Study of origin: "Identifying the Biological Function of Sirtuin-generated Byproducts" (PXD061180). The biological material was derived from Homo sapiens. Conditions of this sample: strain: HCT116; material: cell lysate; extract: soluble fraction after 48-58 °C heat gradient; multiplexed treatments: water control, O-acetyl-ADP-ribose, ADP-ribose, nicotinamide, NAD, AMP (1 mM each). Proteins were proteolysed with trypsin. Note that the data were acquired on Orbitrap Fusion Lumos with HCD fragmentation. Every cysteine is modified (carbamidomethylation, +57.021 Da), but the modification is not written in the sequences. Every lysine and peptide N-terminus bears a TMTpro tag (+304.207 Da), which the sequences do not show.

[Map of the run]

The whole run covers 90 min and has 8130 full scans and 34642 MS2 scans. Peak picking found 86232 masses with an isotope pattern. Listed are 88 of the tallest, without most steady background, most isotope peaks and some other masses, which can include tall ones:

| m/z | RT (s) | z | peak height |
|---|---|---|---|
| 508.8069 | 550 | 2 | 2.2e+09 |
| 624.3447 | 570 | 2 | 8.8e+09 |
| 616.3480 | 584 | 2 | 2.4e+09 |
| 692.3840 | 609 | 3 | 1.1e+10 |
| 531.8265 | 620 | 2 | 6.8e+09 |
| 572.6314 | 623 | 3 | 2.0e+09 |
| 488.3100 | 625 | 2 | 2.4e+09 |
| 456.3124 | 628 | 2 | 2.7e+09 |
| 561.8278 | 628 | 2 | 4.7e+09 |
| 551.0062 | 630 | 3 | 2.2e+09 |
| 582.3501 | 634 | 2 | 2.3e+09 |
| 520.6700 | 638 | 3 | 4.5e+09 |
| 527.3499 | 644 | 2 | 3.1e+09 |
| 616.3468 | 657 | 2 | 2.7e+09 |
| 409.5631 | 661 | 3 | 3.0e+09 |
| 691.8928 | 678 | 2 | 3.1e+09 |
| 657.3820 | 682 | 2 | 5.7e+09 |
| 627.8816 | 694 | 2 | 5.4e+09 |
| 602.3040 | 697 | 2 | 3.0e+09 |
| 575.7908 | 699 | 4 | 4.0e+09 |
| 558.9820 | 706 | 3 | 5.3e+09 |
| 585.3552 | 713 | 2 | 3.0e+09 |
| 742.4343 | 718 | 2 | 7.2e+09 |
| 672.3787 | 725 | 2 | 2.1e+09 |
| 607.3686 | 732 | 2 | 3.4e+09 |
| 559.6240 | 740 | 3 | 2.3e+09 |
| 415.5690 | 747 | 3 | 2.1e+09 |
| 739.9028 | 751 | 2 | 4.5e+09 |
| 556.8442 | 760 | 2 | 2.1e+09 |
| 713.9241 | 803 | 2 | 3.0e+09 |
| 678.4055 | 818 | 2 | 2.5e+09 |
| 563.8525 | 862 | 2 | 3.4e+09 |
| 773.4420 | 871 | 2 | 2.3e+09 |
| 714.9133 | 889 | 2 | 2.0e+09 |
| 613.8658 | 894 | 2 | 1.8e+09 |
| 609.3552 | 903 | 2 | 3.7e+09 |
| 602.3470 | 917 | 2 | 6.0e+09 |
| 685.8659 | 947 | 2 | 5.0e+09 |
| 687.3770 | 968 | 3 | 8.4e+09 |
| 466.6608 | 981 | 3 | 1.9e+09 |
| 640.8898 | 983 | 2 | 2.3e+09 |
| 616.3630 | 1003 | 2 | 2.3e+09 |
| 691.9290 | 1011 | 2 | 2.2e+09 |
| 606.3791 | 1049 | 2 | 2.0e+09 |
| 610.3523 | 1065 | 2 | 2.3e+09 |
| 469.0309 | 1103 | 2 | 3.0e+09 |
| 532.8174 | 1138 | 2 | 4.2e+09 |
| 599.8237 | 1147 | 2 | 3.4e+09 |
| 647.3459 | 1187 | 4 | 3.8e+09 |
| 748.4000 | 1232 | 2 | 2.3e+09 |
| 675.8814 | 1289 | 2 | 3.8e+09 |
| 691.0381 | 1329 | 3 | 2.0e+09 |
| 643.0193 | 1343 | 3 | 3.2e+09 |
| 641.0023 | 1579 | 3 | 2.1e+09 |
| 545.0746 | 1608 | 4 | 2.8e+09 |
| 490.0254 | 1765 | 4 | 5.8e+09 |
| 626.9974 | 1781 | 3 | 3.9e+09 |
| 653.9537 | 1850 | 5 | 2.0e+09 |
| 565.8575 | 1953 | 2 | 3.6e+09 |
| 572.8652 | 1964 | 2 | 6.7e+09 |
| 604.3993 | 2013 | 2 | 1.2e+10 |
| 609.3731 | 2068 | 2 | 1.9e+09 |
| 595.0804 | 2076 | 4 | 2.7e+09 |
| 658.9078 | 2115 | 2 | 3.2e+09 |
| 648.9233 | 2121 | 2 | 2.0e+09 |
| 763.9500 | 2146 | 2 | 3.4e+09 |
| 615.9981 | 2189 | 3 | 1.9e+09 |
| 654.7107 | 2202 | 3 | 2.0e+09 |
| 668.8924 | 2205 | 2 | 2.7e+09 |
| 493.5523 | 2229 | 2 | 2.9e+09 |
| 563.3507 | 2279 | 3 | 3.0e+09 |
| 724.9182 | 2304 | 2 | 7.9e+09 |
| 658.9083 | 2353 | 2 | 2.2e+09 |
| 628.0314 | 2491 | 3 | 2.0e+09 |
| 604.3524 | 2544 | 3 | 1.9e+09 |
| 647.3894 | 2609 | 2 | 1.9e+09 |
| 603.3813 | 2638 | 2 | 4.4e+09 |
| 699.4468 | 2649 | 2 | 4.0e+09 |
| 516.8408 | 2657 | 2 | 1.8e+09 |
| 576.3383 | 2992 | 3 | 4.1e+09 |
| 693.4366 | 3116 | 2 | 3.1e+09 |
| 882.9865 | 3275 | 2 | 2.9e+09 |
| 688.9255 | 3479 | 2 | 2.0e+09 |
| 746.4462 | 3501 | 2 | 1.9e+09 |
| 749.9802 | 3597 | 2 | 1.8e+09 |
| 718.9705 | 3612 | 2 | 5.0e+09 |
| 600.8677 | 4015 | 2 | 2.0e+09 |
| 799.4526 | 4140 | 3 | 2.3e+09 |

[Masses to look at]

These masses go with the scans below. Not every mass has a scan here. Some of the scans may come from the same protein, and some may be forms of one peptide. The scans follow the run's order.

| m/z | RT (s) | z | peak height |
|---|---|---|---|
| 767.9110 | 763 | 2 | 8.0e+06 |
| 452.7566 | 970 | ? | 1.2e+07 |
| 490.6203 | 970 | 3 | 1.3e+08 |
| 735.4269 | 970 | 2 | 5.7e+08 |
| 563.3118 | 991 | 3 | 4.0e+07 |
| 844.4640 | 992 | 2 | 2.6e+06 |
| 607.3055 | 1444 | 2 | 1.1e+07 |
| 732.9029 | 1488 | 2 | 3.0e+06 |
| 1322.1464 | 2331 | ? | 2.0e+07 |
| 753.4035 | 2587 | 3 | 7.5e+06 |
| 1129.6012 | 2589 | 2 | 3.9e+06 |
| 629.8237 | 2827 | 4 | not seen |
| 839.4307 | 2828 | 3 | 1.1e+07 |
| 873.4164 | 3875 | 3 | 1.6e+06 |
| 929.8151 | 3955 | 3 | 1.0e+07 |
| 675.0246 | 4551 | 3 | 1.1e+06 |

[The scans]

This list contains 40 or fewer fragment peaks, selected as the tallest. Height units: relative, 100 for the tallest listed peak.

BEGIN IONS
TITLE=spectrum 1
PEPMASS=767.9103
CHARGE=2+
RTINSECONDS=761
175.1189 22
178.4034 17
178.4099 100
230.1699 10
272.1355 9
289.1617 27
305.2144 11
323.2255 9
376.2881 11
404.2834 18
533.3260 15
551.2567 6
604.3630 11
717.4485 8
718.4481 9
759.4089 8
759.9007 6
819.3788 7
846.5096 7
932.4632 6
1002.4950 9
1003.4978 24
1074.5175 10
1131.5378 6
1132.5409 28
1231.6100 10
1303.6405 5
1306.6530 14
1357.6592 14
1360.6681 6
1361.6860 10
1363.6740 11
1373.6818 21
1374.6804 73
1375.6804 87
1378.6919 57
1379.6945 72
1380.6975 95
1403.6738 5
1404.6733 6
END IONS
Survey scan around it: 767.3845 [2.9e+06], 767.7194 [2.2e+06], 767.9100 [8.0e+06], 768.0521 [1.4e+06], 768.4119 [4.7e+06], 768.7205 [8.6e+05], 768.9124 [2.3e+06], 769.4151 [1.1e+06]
Peaks accounted for:
175.1189 y(1) +R
1002.4950 y(10)
1131.5378 y(11) +E
404.2834 b(1) +V
533.3260 b(2) +E
604.3630 b(3) +A
717.4485 b(4) +L
376.2881 a(1)
305.2144 whole tag
Top candidate: VEALQSGGGQER [strong, 90%]
Protein: Cysteine desulfurase (NFS1, Q9Y697)

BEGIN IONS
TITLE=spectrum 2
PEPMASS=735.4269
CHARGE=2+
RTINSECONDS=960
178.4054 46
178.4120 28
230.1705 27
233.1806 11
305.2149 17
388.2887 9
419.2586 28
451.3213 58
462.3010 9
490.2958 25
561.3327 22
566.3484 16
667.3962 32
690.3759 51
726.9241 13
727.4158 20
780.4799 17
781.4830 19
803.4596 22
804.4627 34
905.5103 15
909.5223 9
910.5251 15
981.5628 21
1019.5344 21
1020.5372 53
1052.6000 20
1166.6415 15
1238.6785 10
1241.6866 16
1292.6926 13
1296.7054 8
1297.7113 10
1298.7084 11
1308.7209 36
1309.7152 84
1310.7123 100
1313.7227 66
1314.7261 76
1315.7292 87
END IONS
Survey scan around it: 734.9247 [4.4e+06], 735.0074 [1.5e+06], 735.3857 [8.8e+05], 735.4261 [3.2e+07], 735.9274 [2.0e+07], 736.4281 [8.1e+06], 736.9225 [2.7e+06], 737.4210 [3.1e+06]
Peaks accounted for:
451.3213 y(1) +K
566.3484 y(2) +D
667.3962 y(3) +T
780.4799 y(4) +I
909.5223 y(5) +E
419.2586 b(1) +N
490.2958 b(2) +A
561.3327 b(3) +A
690.3759 b(4) +E
803.4596 b(5) +I
1019.5344 b(7) +TD
462.3010 a(2)
305.2149 whole tag
Top candidate: NAAEITDK [very strong, 99%]
Protein: ADP-ribosylation factor 3 (ARF3, P61204) (or a close relative)

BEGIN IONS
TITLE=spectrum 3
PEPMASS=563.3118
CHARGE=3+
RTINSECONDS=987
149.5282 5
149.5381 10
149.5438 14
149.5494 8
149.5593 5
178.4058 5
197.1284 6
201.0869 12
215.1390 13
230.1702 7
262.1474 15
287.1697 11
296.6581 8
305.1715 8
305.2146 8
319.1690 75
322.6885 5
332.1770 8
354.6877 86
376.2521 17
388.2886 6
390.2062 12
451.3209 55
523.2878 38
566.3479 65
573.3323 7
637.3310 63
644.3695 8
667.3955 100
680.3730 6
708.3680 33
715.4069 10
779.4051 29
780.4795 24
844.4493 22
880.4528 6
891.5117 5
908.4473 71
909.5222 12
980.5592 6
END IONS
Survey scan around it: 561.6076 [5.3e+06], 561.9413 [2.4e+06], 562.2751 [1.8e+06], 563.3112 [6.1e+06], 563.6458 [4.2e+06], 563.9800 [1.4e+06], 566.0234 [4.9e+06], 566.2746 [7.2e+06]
Relative to scan 2, the neutral mass is about 218.07 Da heavier. Recurring here: that scan's y(1), y(2), y(3), y(4) and y(5). Moved by the same mass: that scan's b(1) to 637.3310 (b(3) here), b(2) to 708.3680 (b(4) here), b(3) to 779.4051 (b(5) here), b(4) to 908.4473 (b(6) here).
Peaks accounted for:
451.3209 y(1) +K
566.3479 y(2) +D
667.3955 y(3) +T
780.4795 y(4) +I
909.5222 y(5) +E
980.5592 y(6) +A
376.2521 b(1) +A
523.2878 b(2) +M(+15.99)
637.3310 b(3) +N
708.3680 b(4) +A
779.4051 b(5) +A
908.4473 b(6) +E
891.5117 y(5)-H2O
573.3323 b(3)-CH4SO
644.3695 b(4)-CH4SO
715.4069 b(5)-CH4SO
844.4493 b(6)-CH4SO
680.3730 a(4)
880.4528 a(6)
197.1284 int IT-H2O
201.0869 int AE
215.1390 int IT
305.2146 whole tag
Top candidate: AM(+15.99)NAAEITDK [very strong, 99%]
Protein: ADP-ribosylation factor 3 (ARF3, P61204) (or a close relative)

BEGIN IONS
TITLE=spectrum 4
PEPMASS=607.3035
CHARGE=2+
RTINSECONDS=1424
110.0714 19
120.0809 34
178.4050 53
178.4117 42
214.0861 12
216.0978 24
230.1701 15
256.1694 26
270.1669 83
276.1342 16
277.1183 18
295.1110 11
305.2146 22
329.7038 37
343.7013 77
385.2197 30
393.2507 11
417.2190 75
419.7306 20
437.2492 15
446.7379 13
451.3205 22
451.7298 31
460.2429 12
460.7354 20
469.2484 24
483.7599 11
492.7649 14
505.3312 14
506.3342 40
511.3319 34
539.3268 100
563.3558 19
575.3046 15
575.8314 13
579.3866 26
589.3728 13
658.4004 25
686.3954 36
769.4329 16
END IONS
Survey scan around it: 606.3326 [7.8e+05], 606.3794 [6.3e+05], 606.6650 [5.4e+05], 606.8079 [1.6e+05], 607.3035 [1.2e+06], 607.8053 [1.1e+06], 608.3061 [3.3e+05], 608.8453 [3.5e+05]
Peaks accounted for:
539.3268 b(2) +PH
686.3954 b(3) +F
417.2190 b(4) 2+ +M(+15.99)
460.7354 b(5) 2+ +S
276.1342 y(2)-H2O
277.1183 y(2)-NH3
769.4329 b(4)-CH4SO
451.7298 b(5)-H2O 2+
511.3319 a(2)
658.4004 a(3)
575.3046 parent-CH4SO 2+
110.0714 imm(H)
120.0809 imm(F)
305.2146 whole tag
Top candidate: PHFM(+15.99)SQF [strong, 95%]
Protein: Methionine aminopeptidase 1 (METAP1, P53582)

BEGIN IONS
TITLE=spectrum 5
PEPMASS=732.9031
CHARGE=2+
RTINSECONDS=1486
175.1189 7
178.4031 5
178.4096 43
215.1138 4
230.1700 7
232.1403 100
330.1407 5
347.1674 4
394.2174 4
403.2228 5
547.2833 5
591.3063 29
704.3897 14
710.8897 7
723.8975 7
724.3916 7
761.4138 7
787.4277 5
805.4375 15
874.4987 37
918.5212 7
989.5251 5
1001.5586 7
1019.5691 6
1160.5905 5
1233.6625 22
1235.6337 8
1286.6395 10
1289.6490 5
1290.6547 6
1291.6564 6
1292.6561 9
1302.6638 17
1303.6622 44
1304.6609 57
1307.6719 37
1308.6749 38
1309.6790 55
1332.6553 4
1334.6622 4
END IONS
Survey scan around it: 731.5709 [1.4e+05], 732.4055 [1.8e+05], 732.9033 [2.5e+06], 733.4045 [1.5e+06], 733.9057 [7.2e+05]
Peaks accounted for:
175.1189 y(1) +R
232.1403 y(2) +G
347.1674 y(3) +D
547.2833 y(5) +TV
761.4138 y(7) +TL
874.4987 y(8) +I
989.5251 y(9) +D
591.3063 b(3) +GND
704.3897 b(4) +I
805.4375 b(5) +T
918.5212 b(6) +L
1019.5691 b(7) +T
1233.6625 b(9) +VD
215.1138 y(2)-NH3
330.1407 y(3)-NH3
787.4277 b(5)-H2O
1001.5586 b(7)-H2O
723.8975 parent-H2O 2+
724.3916 parent-NH3 2+
Top candidate: GNDITLTVDGR [very strong, 99%]
Protein: Ethanolamine-phosphate cytidylyltransferase (PCYT2, Q99447)

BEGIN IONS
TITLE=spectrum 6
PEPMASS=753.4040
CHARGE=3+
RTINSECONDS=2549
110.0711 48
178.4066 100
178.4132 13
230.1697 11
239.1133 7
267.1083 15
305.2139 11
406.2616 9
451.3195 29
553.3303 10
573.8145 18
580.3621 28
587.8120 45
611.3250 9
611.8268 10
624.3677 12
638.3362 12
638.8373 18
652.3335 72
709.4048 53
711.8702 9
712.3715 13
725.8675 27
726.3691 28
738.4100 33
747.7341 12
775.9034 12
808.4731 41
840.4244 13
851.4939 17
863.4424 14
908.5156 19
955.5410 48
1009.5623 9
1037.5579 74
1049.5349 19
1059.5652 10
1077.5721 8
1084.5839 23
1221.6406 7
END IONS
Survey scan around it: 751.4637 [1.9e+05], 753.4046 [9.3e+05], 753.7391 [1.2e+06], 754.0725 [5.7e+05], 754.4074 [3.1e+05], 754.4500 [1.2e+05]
Peaks accounted for:
451.3195 y(1) +K
580.3621 y(2) +E
709.4048 y(3) +E
808.4731 y(4) +V
955.5410 y(5) +F
1084.5839 y(6) +E
1221.6406 y(7) +H
611.3250 y(7) 2+
406.2616 b(1) +T
553.3303 b(2) +F
624.3677 b(3) +A
738.4100 b(4) +N
851.4939 b(5) +L
908.5156 b(6) +G
1037.5579 b(7) +E
587.8120 b(8) 2+ +H
652.3335 b(9) 2+ +E
725.8675 b(10) 2+ +F
1009.5623 a(7)
747.7341 parent-NH3 3+
239.1133 int EH-CO
267.1083 int EH
110.0711 imm(H)
305.2139 whole tag
611.8268 y(7) 2+ M+1
726.3691 b(10) 2+ M+1
Top candidate: TFANLGEHEFVEEK [very strong, 99%]
Protein: SUMO-activating enzyme subunit 1 (SAE1, Q9UBE0)

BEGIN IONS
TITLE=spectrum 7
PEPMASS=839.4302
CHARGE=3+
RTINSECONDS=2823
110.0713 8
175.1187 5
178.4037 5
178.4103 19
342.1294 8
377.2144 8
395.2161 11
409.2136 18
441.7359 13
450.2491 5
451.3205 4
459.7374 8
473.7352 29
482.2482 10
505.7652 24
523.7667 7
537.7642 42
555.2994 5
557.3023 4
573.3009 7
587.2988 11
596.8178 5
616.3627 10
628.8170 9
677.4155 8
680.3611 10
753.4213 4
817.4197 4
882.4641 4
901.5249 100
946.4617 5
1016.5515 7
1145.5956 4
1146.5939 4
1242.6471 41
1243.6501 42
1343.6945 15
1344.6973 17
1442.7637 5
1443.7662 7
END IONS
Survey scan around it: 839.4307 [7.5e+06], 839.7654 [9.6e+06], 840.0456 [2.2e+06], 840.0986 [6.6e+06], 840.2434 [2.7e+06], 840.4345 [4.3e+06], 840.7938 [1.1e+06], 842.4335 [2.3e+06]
Peaks accounted for:
175.1187 y(1) +R
901.5249 y(8)
1016.5515 y(9) +D
1145.5956 y(10) +E
573.3009 y(10) 2+
1242.6471 y(11) +P
1343.6945 y(12) +T
1442.7637 y(13) +V
680.3611 b(3) +M(+15.99)LD
817.4197 b(4) +H
409.2136 b(4) 2+
946.4617 b(5) +E
473.7352 b(5) 2+
537.7642 b(6) 2+ +Q
587.2988 b(7) 2+ +V
616.3627 b(3)-CH4SO
753.4213 b(4)-CH4SO
882.4641 b(5)-CH4SO
628.8170 b(8)-H2O 2+
342.1294 int PED
110.0713 imm(H)
1146.5939 y(10) M+1
1243.6501 y(11) M+1
1344.6973 y(12) M+1
1443.7662 y(13) M+1
Top candidate: M(+15.99)LDHEQVTPEDPGAQFLIR [very strong, 99%]
Protein: SUMO-activating enzyme subunit 1 (SAE1, Q9UBE0)

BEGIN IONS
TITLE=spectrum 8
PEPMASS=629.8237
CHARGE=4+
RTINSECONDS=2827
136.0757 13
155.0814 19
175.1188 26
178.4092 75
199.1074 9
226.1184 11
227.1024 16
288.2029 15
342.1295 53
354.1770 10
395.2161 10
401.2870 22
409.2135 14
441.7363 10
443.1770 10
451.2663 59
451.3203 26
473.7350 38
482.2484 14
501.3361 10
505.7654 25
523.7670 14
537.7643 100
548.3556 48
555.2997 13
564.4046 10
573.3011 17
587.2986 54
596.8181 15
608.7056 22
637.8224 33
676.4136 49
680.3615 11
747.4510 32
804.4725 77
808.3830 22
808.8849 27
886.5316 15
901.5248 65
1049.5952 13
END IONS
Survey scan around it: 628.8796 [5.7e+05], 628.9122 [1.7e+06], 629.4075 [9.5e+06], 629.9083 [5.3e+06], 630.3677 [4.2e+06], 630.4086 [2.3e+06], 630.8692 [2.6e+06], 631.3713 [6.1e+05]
The same neutral mass as scan 7, in a different charge state and at about the same time. Shared peaks include that scan's b(3), b(4) 2+, b(5) 2+, b(6) 2+, b(7) 2+, y(1), y(8) and y(10) 2+.
Peaks accounted for:
175.1188 y(1) +R
288.2029 y(2) +I
401.2870 y(3) +L
548.3556 y(4) +F
676.4136 y(5) +Q
747.4510 y(6) +A
804.4725 y(7) +G
901.5248 y(8) +P
451.2663 y(8) 2+
573.3011 y(10) 2+ +ED
680.3615 b(3) +M(+15.99)LD
409.2135 b(4) 2+ +H
473.7350 b(5) 2+ +E
537.7643 b(6) 2+ +Q
587.2986 b(7) 2+ +V
637.8224 b(8) 2+ +T
808.3830 b(11) 2+ +PED
501.3361 b(2)-CH4SO
155.0814 int PG
199.1074 int TP
226.1184 int PGA
227.1024 int PE
342.1295 int PED
354.1770 int PGAQ
443.1770 int TPED
808.8849 b(11) 2+ M+1
Top candidate: M(+15.99)LDHEQVTPEDPGAQFLIR [very strong, 99%]
Protein: SUMO-activating enzyme subunit 1 (SAE1, Q9UBE0)

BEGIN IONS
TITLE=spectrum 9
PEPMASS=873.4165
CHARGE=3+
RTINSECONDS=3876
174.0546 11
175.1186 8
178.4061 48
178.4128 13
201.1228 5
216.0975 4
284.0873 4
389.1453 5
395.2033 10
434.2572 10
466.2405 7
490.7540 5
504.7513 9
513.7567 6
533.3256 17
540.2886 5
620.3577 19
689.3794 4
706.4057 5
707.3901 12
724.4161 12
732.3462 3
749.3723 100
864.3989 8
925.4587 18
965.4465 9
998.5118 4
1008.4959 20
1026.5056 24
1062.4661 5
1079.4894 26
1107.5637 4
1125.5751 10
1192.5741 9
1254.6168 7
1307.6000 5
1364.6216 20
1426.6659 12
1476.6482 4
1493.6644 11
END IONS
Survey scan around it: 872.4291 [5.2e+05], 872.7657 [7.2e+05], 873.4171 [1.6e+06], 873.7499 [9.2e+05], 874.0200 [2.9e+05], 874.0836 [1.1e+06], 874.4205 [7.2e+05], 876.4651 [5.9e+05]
Peaks accounted for:
175.1186 y(1) +R
395.2033 y(3) +GY
466.2405 y(4) +A
749.3723 y(6) +PW
864.3989 y(7) +D
965.4465 y(8) +T
1079.4894 y(9) +N
1192.5741 y(10) +I
1307.6000 y(11) +D
1364.6216 y(12) +G
1493.6644 y(13) +E
434.2572 b(1) +E
533.3256 b(2) +V
620.3577 b(3) +S
707.3901 b(4) +S
925.4587 b(5) +W(+31.99)
1026.5056 b(6) +T
1125.5751 b(7) +V
1254.6168 b(8) +E
1426.6659 b(10) +GD
732.3462 y(6)-NH3
1062.4661 y(9)-NH3
1476.6482 y(13)-NH3
689.3794 b(4)-H2O
1008.4959 b(6)-H2O
1107.5637 b(7)-H2O
998.5118 a(6)
201.1228 int TV
216.0975 int NT
Top candidate: EVSSW(+31.99)TVEGDINTDPWAGYR [strong, 90%]
Protein: Methionine aminopeptidase 1 (METAP1, P53582)

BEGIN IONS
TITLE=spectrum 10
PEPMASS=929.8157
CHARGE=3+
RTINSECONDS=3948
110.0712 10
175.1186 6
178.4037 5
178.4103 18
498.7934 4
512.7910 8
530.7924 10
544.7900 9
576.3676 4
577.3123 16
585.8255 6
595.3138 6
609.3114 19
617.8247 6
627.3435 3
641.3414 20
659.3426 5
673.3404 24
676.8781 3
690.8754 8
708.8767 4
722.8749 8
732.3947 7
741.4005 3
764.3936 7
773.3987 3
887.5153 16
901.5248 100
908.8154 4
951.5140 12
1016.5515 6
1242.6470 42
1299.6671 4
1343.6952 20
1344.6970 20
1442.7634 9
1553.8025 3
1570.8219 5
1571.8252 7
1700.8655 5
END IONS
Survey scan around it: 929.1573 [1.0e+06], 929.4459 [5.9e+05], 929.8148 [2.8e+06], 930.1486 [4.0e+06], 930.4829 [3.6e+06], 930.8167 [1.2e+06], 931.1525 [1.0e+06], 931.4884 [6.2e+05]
Against scan 7, the neutral mass is about 271.16 Da heavier. Shared peaks include that scan's y(1), y(8), y(9), y(11), y(12) and y(13). Moved by the same mass, divided by the ion's charge: scan 7's b(3) to 951.5140 (b(6) here), b(4) 2+ to 544.7900 (b(7) 2+ here), b(5) 2+ to 609.3114 (b(8) 2+ here), b(6) 2+ to 673.3404 (b(9) 2+ here), b(7) 2+ to 722.8749 (b(10) 2+ here).
Peaks accounted for:
175.1186 y(1) +R
901.5248 y(8)
1016.5515 y(9) +D
1242.6470 y(11) +PE
1343.6952 y(12) +T
1442.7634 y(13) +V
1570.8219 y(14) +Q
576.3676 b(3) +GLT
951.5140 b(6) +M(+15.99)LD
544.7900 b(7) 2+ +H
609.3114 b(8) 2+ +E
673.3404 b(9) 2+ +Q
722.8749 b(10) 2+ +V
773.3987 b(11) 2+ +T
1553.8025 y(14)-NH3
887.5153 b(6)-CH4SO
764.3936 b(11)-H2O 2+
110.0712 imm(H)
1344.6970 y(12) M+1
1571.8252 y(14) M+1
Top candidate: GLTM(+15.99)LDHEQVTPEDPGAQFLIR [strong, 90%]
Protein: SUMO-activating enzyme subunit 1 (SAE1, Q9UBE0)

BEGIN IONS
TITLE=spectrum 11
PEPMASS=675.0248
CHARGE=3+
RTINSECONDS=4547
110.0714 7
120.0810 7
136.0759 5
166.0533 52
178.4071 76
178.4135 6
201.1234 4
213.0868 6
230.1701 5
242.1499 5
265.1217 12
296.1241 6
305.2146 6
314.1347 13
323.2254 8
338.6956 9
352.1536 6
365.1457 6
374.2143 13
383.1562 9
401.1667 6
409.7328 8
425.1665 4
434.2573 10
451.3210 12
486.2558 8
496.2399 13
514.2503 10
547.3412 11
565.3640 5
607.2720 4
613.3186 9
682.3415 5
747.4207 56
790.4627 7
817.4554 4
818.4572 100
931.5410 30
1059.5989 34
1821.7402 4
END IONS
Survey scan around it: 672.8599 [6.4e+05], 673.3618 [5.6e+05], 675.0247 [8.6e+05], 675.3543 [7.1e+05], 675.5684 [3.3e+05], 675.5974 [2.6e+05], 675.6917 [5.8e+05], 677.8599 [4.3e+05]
Peaks accounted for:
166.0533 y(1) +M(+15.99)
265.1217 y(2) +V
352.1536 y(3) +S
434.2573 b(1) +E
547.3412 b(2) +L
747.4207 b(4) +EA
818.4572 b(5) +A
931.5410 b(6) +I
1059.5989 b(7) +Q
201.1234 y(2)-CH4SO
790.4627 a(5)
213.0868 int PD
242.1499 int IQ
296.1241 int PDT-H2O
314.1347 int PDT
401.1667 int PDTS
514.2503 int PDTSL
613.3186 int PDTSLV
305.2146 whole tag
Top candidate: ELEAAIQPDTSLVSVM(+15.99) [very strong, 99%]
Protein: Cysteine desulfurase (NFS1, Q9Y697)

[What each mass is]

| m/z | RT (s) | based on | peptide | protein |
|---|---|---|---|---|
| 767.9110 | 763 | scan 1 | VEALQSGGGQER | NFS1 |
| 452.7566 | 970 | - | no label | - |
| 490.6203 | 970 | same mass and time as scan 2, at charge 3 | NAAEITDK | ARF3 (or a close relative) |
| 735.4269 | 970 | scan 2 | NAAEITDK | ARF3 (or a close relative) |
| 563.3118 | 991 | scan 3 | AM(+15.99)NAAEITDK | ARF3 (or a close relative) |
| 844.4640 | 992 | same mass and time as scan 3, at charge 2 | AM(+15.99)NAAEITDK | ARF3 (or a close relative) |
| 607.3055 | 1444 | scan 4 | PHFM(+15.99)SQF | METAP1 |
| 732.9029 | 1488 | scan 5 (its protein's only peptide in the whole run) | GNDITLTVDGR | PCYT2 (rests on one peptide) |
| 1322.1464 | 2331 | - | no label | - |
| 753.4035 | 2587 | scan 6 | TFANLGEHEFVEEK | SAE1 |
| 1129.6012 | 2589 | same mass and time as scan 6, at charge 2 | TFANLGEHEFVEEK | SAE1 |
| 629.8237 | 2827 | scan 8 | M(+15.99)LDHEQVTPEDPGAQFLIR | SAE1 |
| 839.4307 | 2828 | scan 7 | M(+15.99)LDHEQVTPEDPGAQFLIR | SAE1 |
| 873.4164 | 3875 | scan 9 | EVSSW(+31.99)TVEGDINTDPWAGYR | METAP1 |
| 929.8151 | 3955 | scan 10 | GLTM(+15.99)LDHEQVTPEDPGAQFLIR | SAE1 |
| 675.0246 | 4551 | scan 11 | ELEAAIQPDTSLVSVM(+15.99) | NFS1 |

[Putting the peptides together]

- Scans 1 and 11: 2 peptides of Cysteine desulfurase (NFS1, Q9Y697). These scans cover residues 188-203 and 278-289 of its 457 residues.
- Scans 2 and 3: 2 peptides of ADP-ribosylation factor 3 (ARF3, P61204). These scans cover residues 133-142 of its 181 residues. Each could also come from a close relative.
- Scans 4 and 9: 2 peptides of Methionine aminopeptidase 1 (METAP1, P53582). These scans cover residues 63-82 and 380-386 of its 386 residues.
- Scans 6, 7, 8 and 10: 3 peptides of SUMO-activating enzyme subunit 1 (SAE1, Q9UBE0). These scans cover residues 62-83 and 165-178 of its 346 residues.